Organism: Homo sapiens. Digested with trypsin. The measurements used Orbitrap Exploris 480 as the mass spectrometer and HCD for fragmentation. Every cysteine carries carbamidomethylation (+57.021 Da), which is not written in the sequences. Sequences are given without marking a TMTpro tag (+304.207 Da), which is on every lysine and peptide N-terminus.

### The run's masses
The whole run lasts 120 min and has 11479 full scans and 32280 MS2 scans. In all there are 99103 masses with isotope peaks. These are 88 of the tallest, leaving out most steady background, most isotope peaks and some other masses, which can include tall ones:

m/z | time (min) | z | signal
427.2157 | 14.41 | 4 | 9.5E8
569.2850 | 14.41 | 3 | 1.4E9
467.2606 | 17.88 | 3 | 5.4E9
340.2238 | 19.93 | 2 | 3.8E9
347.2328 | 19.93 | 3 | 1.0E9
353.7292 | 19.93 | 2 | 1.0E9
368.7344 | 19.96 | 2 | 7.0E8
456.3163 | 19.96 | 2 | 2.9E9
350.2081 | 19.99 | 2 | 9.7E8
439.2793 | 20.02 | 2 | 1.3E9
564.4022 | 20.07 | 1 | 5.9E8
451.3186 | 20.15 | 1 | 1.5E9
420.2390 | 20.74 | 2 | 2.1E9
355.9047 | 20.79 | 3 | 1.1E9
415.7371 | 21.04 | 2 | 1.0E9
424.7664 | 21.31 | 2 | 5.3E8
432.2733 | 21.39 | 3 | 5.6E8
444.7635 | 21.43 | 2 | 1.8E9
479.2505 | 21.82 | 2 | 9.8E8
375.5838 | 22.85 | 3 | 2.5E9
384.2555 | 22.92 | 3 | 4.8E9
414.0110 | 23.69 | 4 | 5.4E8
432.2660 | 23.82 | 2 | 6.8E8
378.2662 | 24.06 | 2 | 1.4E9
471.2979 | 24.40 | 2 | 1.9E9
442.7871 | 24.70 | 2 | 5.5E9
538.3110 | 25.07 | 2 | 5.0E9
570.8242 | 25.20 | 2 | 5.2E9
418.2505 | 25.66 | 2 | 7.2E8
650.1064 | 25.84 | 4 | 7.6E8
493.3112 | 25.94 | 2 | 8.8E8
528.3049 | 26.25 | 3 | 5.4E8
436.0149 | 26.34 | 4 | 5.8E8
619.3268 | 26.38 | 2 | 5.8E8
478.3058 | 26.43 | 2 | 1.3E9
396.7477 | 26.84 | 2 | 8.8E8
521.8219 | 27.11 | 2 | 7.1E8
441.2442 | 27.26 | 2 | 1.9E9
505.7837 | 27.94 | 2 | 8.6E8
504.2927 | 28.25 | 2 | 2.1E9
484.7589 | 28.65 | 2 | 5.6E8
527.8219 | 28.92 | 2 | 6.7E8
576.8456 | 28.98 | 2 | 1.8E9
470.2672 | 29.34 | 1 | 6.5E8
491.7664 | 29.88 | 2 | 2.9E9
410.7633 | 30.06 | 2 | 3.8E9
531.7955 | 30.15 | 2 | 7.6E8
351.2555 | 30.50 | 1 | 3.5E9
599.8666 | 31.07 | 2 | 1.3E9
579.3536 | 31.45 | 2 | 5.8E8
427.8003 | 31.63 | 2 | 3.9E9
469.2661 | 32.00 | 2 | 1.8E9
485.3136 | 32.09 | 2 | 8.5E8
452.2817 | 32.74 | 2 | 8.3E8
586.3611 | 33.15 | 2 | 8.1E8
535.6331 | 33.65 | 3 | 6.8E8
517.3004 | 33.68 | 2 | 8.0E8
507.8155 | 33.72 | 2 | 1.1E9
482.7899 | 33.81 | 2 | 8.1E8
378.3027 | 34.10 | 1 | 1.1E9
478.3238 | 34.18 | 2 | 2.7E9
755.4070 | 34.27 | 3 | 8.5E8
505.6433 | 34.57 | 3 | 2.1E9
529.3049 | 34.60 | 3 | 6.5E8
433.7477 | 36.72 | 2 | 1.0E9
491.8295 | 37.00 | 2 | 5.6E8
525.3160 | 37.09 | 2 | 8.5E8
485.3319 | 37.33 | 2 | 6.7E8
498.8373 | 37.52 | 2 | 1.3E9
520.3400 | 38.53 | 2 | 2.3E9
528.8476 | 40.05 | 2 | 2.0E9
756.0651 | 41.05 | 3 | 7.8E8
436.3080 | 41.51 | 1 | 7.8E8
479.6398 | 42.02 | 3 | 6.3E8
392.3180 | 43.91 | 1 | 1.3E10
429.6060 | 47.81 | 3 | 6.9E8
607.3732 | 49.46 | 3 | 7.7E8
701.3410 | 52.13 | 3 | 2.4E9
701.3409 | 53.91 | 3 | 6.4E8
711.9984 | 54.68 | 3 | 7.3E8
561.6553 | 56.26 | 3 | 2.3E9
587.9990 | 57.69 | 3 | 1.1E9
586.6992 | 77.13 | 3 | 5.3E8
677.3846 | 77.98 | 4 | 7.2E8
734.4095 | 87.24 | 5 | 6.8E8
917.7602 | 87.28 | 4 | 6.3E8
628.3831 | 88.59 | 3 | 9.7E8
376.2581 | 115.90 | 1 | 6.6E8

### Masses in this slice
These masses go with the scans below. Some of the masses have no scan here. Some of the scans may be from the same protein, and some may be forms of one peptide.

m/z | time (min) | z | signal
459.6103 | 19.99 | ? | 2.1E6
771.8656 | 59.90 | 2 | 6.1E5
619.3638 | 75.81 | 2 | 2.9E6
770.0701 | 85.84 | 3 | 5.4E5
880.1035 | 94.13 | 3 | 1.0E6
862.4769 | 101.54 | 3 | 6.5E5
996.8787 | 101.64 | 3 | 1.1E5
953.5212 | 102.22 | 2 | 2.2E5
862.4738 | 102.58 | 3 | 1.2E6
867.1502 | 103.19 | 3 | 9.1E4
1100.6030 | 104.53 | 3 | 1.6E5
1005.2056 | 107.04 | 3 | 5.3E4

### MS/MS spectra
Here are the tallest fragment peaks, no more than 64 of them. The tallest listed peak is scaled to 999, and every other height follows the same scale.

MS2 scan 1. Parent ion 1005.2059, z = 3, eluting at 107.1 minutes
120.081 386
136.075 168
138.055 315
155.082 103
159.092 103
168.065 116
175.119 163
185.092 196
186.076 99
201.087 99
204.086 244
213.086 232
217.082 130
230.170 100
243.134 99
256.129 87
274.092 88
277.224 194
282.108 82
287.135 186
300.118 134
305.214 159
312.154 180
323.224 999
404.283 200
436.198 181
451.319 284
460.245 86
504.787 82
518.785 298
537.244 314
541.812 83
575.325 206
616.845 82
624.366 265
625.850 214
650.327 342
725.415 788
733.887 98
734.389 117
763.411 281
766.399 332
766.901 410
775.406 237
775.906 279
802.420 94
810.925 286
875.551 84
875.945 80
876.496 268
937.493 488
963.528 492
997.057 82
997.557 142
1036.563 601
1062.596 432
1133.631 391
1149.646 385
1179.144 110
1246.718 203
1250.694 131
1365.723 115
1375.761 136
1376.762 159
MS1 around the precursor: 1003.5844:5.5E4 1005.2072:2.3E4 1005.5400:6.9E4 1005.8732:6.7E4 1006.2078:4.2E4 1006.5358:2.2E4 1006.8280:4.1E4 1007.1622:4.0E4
Top hit: VGYTPDVLTDTTAELAVSLLLTTCR, very strong, 99%
From: Glyoxylate reductase/hydroxypyruvate reductase (GRHPR, Q9UBQ7)
Peak labels: {"175.119": "y(1)+ +R", "436.198": "y(3)+ +TC", "537.244": "y(4)+ +T", "650.327": "y(5)+ +L", "763.411": "y(6)+ +L", "876.496": "y(7)+ +L", "963.528": "y(8)+ +S", "1062.596": "y(9)+ +V", "1133.631": "y(10)+ +A", "1246.718": "y(11)+ +L", "1375.761": "y(12)+ +E", "404.283": "b(1)+ +V", "624.366": "b(3)+ +GY", "725.415": "b(4)+ +T", "937.493": "b(6)+ +PD", "1036.563": "b(7)+ +V", "1149.646": "b(8)+ +L", "1250.694": "b(9)+ +T", "1365.723": "b(10)+ +D", "185.092": "internal PD-CO", "201.087": "internal AE", "213.086": "internal PD", "217.082": "internal TD", "243.134": "internal EL", "312.154": "internal PDV", "136.075": "Imm-Y", "305.214": "tag ion", "1376.762": "y(12)+ isotope"}

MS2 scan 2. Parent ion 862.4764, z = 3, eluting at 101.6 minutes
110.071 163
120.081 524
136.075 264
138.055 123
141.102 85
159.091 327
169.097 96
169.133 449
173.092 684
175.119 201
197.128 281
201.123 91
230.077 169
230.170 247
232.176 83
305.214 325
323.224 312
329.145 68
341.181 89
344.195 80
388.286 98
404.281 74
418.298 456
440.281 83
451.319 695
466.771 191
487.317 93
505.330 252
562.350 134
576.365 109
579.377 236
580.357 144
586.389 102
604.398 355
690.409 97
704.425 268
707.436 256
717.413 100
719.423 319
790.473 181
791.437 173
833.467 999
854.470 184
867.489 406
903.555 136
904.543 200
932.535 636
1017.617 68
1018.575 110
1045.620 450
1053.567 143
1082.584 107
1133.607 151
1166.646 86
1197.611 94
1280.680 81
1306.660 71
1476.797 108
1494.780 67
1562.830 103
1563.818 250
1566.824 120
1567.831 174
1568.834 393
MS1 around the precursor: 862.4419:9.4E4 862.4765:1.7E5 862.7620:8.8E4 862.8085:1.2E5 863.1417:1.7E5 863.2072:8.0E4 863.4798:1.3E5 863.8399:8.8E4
Top hit: ISVN[Deamidated]NVLPVFDN[Deamidated]LM[Oxidation]QQK, strong, 95%
From: Cathepsin D (CTSD, P07339)
Peak labels: {"451.319": "y(1)+ +K", "579.377": "y(2)+ +Q", "707.436": "y(3)+ +Q", "854.470": "y(4)+ +M[Oxidation]", "1082.584": "y(6)+ +N[Deamidated]L", "1197.611": "y(7)+ +D", "418.298": "b(1)+ +I", "505.330": "b(2)+ +S", "604.398": "b(3)+ +V", "719.423": "b(4)+ +N[Deamidated]", "833.467": "b(5)+ +N", "932.535": "b(6)+ +V", "1045.620": "b(7)+ +L", "562.350": "y(2)-NH3+", "690.409": "y(3)-NH3+", "790.473": "y(4)-CH4SO+", "903.555": "y(5)-CH4SO+", "1133.607": "y(7)-CH4SO+", "1280.680": "y(8)-CH4SO+", "1476.797": "y(10)-CH4SO+", "487.317": "b(2)-H2O+", "586.389": "b(3)-H2O+", "904.543": "a(6)+", "1017.617": "a(7)+", "169.133": "internal PV-CO", "197.128": "internal PV", "230.077": "internal N[Deamidated]N", "329.145": "internal VN[Deamidated]N", "344.195": "internal PVF", "120.081": "Imm-F", "305.214": "tag ion"}

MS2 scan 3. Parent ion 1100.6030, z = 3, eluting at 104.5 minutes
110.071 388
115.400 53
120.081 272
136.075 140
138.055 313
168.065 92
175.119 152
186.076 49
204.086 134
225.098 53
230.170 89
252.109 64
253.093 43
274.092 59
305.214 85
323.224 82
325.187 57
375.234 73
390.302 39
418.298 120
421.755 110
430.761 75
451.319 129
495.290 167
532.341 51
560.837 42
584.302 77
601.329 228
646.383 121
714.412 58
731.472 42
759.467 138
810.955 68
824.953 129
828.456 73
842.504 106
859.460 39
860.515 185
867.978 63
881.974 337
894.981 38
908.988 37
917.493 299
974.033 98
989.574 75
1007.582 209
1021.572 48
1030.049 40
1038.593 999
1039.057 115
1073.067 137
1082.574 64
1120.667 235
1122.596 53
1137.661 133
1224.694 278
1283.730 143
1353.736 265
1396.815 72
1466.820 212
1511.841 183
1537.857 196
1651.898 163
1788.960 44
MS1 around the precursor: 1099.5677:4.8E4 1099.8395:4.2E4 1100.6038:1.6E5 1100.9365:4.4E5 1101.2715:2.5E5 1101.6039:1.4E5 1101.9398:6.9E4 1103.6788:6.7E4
Top hit: LNNLTFLYLDHNALESVPLNLPESLR, very strong, 99%
From: Mimecan (OGN, P20774)
Peak labels: {"175.119": "y(1)+ +R", "375.234": "y(3)+ +SL", "601.329": "y(5)+ +PE", "714.412": "y(6)+ +L", "828.456": "y(7)+ +N", "1038.593": "y(9)+ +PL", "1137.661": "y(10)+ +V", "1224.694": "y(11)+ +S", "1353.736": "y(12)+ +E", "1466.820": "y(13)+ +L", "1537.857": "y(14)+ +A", "1651.898": "y(15)+ +N", "1788.960": "y(16)+ +H", "894.981": "y(16)++", "418.298": "b(1)+ +L", "532.341": "b(2)+ +N", "646.383": "b(3)+ +N", "759.467": "b(4)+ +L", "860.515": "b(5)+ +T", "1007.582": "b(6)+ +F", "1120.667": "b(7)+ +L", "1283.730": "b(8)+ +Y", "1396.815": "b(9)+ +L", "1511.841": "b(10)+ +D", "824.953": "b(11)++ +H", "881.974": "b(12)++ +N", "917.493": "b(13)++ +A", "974.033": "b(14)++ +L", "584.302": "y(5)-NH3+", "1021.572": "y(9)-NH3+", "842.504": "b(5)-H2O+", "989.574": "b(6)-H2O+", "1030.049": "b(15)-NH3++", "1073.067": "b(16)-H2O++", "1122.596": "b(17)-H2O++", "390.302": "a(1)+", "731.472": "a(4)+", "225.098": "internal DH-CO", "252.109": "internal HN", "253.093": "internal DH", "325.187": "internal PLN", "110.071": "Imm-H", "120.081": "Imm-F", "136.075": "Imm-Y", "305.214": "tag ion"}

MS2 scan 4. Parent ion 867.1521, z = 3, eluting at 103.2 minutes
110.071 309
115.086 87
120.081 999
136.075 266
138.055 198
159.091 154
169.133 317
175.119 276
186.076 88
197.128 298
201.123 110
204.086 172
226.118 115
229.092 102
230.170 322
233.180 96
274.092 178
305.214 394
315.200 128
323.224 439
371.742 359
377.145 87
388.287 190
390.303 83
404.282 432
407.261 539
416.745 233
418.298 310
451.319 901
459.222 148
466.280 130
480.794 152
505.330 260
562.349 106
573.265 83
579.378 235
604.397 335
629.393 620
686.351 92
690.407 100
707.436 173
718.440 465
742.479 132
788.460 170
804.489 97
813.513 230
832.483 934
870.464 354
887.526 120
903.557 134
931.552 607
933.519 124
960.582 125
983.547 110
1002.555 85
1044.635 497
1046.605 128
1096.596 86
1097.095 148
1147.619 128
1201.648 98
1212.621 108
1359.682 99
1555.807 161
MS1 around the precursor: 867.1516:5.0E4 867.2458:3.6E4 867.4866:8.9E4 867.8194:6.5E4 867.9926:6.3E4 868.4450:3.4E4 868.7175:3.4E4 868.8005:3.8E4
Against scan 2, this peptide measures about 14.03 Da heavier. The peaks in common include scan 2's b(1)+, b(2)+, b(3)+, y(1)+, y(2)+ and y(3)+.
Top hit: ISVNNVLPVFDNLM[Dioxidation]QQK, strong, 90%
From: Cathepsin D (CTSD, P07339)
Peak labels: {"451.319": "y(1)+ +K", "579.378": "y(2)+ +Q", "707.436": "y(3)+ +Q", "870.464": "y(4)+ +M[Dioxidation]", "983.547": "y(5)+ +L", "1212.621": "y(7)+ +DN", "1359.682": "y(8)+ +F", "1555.807": "y(10)+ +PV", "418.298": "b(1)+ +I", "505.330": "b(2)+ +S", "604.397": "b(3)+ +V", "718.440": "b(4)+ +N", "832.483": "b(5)+ +N", "931.552": "b(6)+ +V", "1044.635": "b(7)+ +L", "562.349": "y(2)-NH3+", "690.407": "y(3)-NH3+", "390.303": "a(1)+", "804.489": "a(5)+", "903.557": "a(6)+", "169.133": "internal PV-CO", "197.128": "internal PV", "229.092": "internal NN", "377.145": "internal FDN", "459.222": "internal PVFD", "573.265": "internal PVFDN", "686.351": "internal PVFDNL", "120.081": "Imm-F", "305.214": "tag ion"}

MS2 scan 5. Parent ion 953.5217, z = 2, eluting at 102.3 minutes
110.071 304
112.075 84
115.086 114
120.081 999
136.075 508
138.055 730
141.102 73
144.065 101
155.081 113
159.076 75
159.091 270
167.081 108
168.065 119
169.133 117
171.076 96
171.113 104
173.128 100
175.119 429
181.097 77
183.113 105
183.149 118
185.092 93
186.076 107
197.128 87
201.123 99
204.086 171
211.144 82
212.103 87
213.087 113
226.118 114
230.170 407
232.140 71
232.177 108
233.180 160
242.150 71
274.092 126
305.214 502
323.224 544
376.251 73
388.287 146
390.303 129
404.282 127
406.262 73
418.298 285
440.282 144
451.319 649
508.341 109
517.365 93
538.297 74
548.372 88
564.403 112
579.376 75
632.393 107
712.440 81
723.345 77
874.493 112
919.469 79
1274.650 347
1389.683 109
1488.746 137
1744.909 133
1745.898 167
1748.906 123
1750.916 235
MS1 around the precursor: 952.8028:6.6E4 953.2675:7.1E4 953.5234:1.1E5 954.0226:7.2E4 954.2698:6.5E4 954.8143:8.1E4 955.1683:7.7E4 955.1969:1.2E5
Top hit: LVDQNIFSFYLSR, very strong, 99%
From: Cathepsin D (CTSD, P07339)
Peak labels: {"175.119": "y(1)+ +R", "538.297": "y(4)+ +YLS", "919.469": "y(7)+ +FSF", "1274.650": "y(10)+ +QNI", "1389.683": "y(11)+ +D", "1488.746": "y(12)+ +V", "418.298": "b(1)+ +L", "517.365": "b(2)+ +V", "632.393": "b(3)+ +D", "874.493": "b(5)+ +QN", "390.303": "a(1)+", "120.081": "Imm-F", "136.075": "Imm-Y", "305.214": "tag ion"}

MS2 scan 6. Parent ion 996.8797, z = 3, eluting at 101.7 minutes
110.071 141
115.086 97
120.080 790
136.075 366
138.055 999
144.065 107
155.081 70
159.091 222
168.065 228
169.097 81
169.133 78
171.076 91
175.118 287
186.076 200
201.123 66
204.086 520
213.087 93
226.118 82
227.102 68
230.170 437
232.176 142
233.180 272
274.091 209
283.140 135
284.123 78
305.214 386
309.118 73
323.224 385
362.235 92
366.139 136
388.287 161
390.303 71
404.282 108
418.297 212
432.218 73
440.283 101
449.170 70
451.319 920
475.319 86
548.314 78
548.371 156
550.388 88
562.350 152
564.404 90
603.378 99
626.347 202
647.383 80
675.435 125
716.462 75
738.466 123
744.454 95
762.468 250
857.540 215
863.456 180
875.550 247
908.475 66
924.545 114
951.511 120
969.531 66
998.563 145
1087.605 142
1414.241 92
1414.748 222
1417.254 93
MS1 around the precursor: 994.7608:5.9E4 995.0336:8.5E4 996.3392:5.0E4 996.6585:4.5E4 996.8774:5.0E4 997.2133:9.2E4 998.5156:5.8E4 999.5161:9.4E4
Top hit: GWVTDGFSSLKDYWSTVK, strong, 95%
From: Apolipoprotein C-III (APOC3, P02656)
Peak labels: {"451.319": "y(1)+ +K", "550.388": "y(2)+ +V", "738.466": "y(4)+ +ST", "924.545": "y(5)+ +W", "1087.605": "y(6)+ +Y", "362.235": "b(1)+ +G", "548.314": "b(2)+ +W", "647.383": "b(3)+ +V", "863.456": "b(5)+ +TD", "951.511": "b(12)++", "120.080": "Imm-F", "136.075": "Imm-Y", "159.091": "Imm-W", "305.214": "tag ion"}

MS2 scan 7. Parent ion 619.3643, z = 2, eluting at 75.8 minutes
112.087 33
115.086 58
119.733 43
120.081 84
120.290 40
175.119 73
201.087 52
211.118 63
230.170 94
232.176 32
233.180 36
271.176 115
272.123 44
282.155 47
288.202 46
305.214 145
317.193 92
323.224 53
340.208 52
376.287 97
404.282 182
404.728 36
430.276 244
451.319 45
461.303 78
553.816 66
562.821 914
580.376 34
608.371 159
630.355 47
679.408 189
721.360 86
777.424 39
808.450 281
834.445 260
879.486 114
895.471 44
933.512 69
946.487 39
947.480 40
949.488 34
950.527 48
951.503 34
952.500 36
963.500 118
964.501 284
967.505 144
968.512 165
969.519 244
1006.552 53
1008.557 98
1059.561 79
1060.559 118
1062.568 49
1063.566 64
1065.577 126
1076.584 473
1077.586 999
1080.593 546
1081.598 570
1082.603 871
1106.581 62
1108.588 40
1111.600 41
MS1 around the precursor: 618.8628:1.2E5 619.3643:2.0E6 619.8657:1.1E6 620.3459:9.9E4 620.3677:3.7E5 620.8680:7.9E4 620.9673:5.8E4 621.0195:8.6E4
Top hit: VGFAEAARL, very strong, 99%
From: Cathepsin D (CTSD, P07339)
Peak labels: {"288.202": "y(2)+ +RL", "430.276": "y(4)+ +AA", "630.355": "y(6)+ +AE", "777.424": "y(7)+ +F", "834.445": "y(8)+ +G", "404.282": "b(1)+ +V", "461.303": "b(2)+ +G", "608.371": "b(3)+ +F", "679.408": "b(4)+ +A", "808.450": "b(5)+ +E", "879.486": "b(6)+ +A", "950.527": "b(7)+ +A", "553.816": "b(8)++ +R", "271.176": "y(2)-NH3+", "376.287": "a(1)+", "580.376": "a(3)+", "272.123": "internal AEA", "112.087": "Imm-R-NH3", "120.081": "Imm-F", "305.214": "tag ion"}

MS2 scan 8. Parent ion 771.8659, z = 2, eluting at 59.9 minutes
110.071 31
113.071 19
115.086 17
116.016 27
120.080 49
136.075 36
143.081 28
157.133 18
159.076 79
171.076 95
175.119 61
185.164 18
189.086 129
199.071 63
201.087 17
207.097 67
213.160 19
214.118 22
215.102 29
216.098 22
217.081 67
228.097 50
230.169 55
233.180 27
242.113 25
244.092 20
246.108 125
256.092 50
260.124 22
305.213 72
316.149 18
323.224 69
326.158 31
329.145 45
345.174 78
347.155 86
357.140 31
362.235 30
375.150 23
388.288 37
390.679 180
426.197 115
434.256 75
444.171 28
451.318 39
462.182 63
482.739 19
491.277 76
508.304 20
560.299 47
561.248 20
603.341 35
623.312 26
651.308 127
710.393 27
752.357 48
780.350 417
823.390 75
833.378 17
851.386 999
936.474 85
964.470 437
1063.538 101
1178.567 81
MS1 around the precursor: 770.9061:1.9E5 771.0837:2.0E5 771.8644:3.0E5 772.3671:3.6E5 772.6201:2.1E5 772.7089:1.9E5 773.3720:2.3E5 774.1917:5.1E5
Top hit: EGCEAIVDTGTS, very strong, 99%
From: Cathepsin D (CTSD, P07339)
Peak labels: {"207.097": "y(2)+ +TS", "434.256": "b(1)+ +E", "491.277": "b(2)+ +G", "651.308": "b(3)+ +C", "780.350": "b(4)+ +E", "851.386": "b(5)+ +A", "964.470": "b(6)+ +I", "1063.538": "b(7)+ +V", "1178.567": "b(8)+ +D", "189.086": "y(2)-H2O+", "246.108": "y(3)-H2O+", "347.155": "y(4)-H2O+", "462.182": "y(5)-H2O+", "561.248": "y(6)-H2O+", "833.378": "b(5)-H2O+", "623.312": "a(3)+", "752.357": "a(4)+", "823.390": "a(5)+", "936.474": "a(6)+", "159.076": "internal TG", "185.164": "internal IV-CO", "199.071": "internal DT-H2O", "201.087": "internal EA", "213.160": "internal IV", "215.102": "internal VD", "217.081": "internal DT", "242.113": "internal TGT-H2O", "260.124": "internal TGT", "316.149": "internal VDT", "375.150": "internal DTGT", "305.213": "tag ion"}

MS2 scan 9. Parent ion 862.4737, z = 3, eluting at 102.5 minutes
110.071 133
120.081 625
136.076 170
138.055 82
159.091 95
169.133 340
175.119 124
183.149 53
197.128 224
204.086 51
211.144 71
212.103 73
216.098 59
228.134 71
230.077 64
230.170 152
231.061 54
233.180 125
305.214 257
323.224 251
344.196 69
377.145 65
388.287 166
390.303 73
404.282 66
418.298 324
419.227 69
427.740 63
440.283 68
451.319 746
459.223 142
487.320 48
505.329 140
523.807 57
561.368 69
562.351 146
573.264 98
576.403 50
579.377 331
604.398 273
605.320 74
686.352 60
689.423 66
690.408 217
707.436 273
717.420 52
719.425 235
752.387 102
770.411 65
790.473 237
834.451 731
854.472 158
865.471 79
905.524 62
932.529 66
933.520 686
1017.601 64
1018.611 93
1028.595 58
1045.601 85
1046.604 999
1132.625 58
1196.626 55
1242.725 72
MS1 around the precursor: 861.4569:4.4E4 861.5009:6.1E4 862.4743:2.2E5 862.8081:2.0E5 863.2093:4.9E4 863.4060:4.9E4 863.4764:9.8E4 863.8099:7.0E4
Same precursor as scan 2. A modification may sit on another residue here, which would move the fragments between the two sites. Shared peaks include scan 2's b(1)+, b(2)+, b(3)+, b(4)+, y(1)+, y(2)+, y(3)+ and y(4)+.
Top hit: ISVN[Deamidated]N[Deamidated]VLPVFDNLM[Oxidation]QQK, very strong, 99%
From: Cathepsin D (CTSD, P07339)
Peak labels: {"451.319": "y(1)+ +K", "579.377": "y(2)+ +Q", "707.436": "y(3)+ +Q", "854.472": "y(4)+ +M[Oxidation]", "427.740": "y(4)++", "1196.626": "y(7)+ +DNL", "770.411": "y(10)++ +PVF", "418.298": "b(1)+ +I", "505.329": "b(2)+ +S", "604.398": "b(3)+ +V", "719.425": "b(4)+ +N[Deamidated]", "834.451": "b(5)+ +N[Deamidated]", "933.520": "b(6)+ +V", "1046.604": "b(7)+ +L", "1242.725": "b(9)+ +PV", "561.368": "y(2)-H2O+", "562.351": "y(2)-NH3+", "689.423": "y(3)-H2O+", "690.408": "y(3)-NH3+", "790.473": "y(4)-CH4SO+", "419.227": "y(4)-NH3++", "1017.601": "y(6)-CH4SO+", "1132.625": "y(7)-CH4SO+", "487.320": "b(2)-H2O+", "1028.595": "b(7)-H2O+", "390.303": "a(1)+", "576.403": "a(3)+", "905.524": "a(6)+", "1018.611": "a(7)+", "169.133": "internal PV-CO", "183.149": "internal LP-CO", "197.128": "internal PV", "211.144": "internal LP", "228.134": "internal NL", "230.077": "internal DN", "231.061": "internal N[Deamidated]N[Deamidated]", "344.196": "internal PVF", "377.145": "internal FDN", "459.223": "internal PVFD", "573.264": "internal PVFDN", "686.352": "internal PVFDNL", "120.081": "Imm-F", "305.214": "tag ion"}

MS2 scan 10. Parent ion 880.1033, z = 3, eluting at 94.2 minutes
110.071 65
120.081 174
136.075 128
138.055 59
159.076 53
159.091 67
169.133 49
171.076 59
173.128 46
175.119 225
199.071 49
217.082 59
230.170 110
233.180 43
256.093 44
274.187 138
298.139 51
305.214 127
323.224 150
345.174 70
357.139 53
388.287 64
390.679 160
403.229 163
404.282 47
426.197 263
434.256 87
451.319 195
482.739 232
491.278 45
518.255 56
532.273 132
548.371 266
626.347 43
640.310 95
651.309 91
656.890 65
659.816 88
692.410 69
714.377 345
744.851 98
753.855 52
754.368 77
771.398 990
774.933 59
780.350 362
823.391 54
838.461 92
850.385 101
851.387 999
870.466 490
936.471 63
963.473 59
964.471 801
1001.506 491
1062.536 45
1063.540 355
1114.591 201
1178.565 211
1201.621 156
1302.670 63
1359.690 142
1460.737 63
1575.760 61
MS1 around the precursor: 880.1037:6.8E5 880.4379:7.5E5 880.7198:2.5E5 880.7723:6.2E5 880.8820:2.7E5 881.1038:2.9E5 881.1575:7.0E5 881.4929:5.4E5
Relative to scan 8, this peptide measures about 1095.57 Da heavier. The peaks in common include scan 8's b(1)+, b(2)+, b(3)+, b(4)+, b(5)+, b(6)+, b(7)+ and b(8)+. Shifted by that mass: that scan's y(2)+ to 1302.670 (y(12)+ here).
Top hit: EGCEAIVDTGTSLMVGPVDEVR, very strong, 99%
From: Cathepsin D (CTSD, P07339)
Peak labels: {"175.119": "y(1)+ +R", "274.187": "y(2)+ +V", "403.229": "y(3)+ +E", "518.255": "y(4)+ +D", "714.377": "y(6)+ +PV", "771.398": "y(7)+ +G", "870.466": "y(8)+ +V", "1001.506": "y(9)+ +M", "1114.591": "y(10)+ +L", "1201.621": "y(11)+ +S", "1302.670": "y(12)+ +T", "1359.690": "y(13)+ +G", "1460.737": "y(14)+ +T", "1575.760": "y(15)+ +D", "434.256": "b(1)+ +E", "491.278": "b(2)+ +G", "651.309": "b(3)+ +C", "780.350": "b(4)+ +E", "851.387": "b(5)+ +A", "964.471": "b(6)+ +I", "1063.540": "b(7)+ +V", "1178.565": "b(8)+ +D", "754.368": "y(7)-NH3+", "823.391": "a(5)+", "936.471": "a(6)+", "159.076": "internal TG", "199.071": "internal DT-H2O", "217.082": "internal DT", "305.214": "tag ion"}

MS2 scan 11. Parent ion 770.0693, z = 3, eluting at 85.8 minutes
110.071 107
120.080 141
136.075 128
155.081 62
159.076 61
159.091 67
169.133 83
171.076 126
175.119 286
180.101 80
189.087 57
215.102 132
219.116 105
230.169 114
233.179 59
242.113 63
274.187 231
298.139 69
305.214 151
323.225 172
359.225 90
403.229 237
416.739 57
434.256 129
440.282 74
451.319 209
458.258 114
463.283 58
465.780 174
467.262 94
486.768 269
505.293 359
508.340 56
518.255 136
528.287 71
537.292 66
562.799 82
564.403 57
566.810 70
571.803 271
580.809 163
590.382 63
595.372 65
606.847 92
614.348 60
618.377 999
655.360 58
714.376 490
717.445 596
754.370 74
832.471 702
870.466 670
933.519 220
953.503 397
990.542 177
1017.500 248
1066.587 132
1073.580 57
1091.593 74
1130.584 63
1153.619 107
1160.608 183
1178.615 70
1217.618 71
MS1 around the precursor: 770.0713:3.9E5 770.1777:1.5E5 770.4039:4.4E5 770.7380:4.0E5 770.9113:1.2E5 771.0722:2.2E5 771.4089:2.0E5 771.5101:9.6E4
Relative to scan 10, the neutral mass is about 330.10 Da lighter. Shared peaks include that scan's b(1)+, y(1)+, y(2)+, y(3)+, y(4)+, y(6)+ and y(8)+.
Top hit: EAIVDTGTSLM[Oxidation]VGPVDEVR, very strong, 99%
From: Cathepsin D (CTSD, P07339)
Peak labels: {"175.119": "y(1)+ +R", "274.187": "y(2)+ +V", "403.229": "y(3)+ +E", "518.255": "y(4)+ +D", "714.376": "y(6)+ +PV", "870.466": "y(8)+ +VG", "1017.500": "y(9)+ +M[Oxidation]", "1130.584": "y(10)+ +L", "1217.618": "y(11)+ +S", "434.256": "b(1)+ +E", "505.293": "b(2)+ +A", "618.377": "b(3)+ +I", "717.445": "b(4)+ +V", "832.471": "b(5)+ +D", "933.519": "b(6)+ +T", "990.542": "b(7)+ +G", "1091.593": "b(8)+ +T", "1178.615": "b(9)+ +S", "754.370": "y(7)-NH3+", "953.503": "y(9)-CH4SO+", "1066.587": "y(10)-CH4SO+", "1153.619": "y(11)-CH4SO+", "1073.580": "b(8)-H2O+", "1160.608": "b(9)-H2O+", "590.382": "a(3)+", "155.081": "internal GP", "159.076": "internal TG", "171.076": "internal TS-H2O", "189.087": "internal TS", "215.102": "internal VD", "305.214": "tag ion"}

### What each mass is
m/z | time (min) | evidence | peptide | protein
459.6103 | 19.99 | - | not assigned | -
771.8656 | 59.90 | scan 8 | EGCEAIVDTGTS | CTSD
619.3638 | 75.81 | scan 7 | VGFAEAARL | CTSD
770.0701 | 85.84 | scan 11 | EAIVDTGTSLM[Oxidation]VGPVDEVR | CTSD
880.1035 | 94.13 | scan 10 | EGCEAIVDTGTSLMVGPVDEVR | CTSD
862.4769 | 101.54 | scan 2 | ISVN[Deamidated]NVLPVFDN[Deamidated]LM[Oxidation]QQK | CTSD
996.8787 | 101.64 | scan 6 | GWVTDGFSSLKDYWSTVK | APOC3
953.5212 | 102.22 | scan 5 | LVDQNIFSFYLSR | CTSD
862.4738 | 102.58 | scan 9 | ISVN[Deamidated]N[Deamidated]VLPVFDNLM[Oxidation]QQK | CTSD
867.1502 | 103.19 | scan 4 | ISVNNVLPVFDNLM[Dioxidation]QQK | CTSD
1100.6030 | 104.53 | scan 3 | LNNLTFLYLDHNALESVPLNLPESLR | OGN
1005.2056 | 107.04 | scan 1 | VGYTPDVLTDTTAELAVSLLLTTCR | GRHPR

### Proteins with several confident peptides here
- Scans 2, 4, 5, 7, 8, 9, 10 and 11: 6 peptides of Cathepsin D (CTSD, P07339). These scans cover residues 206-235, 288-309 and 404-412 of its 412 residues.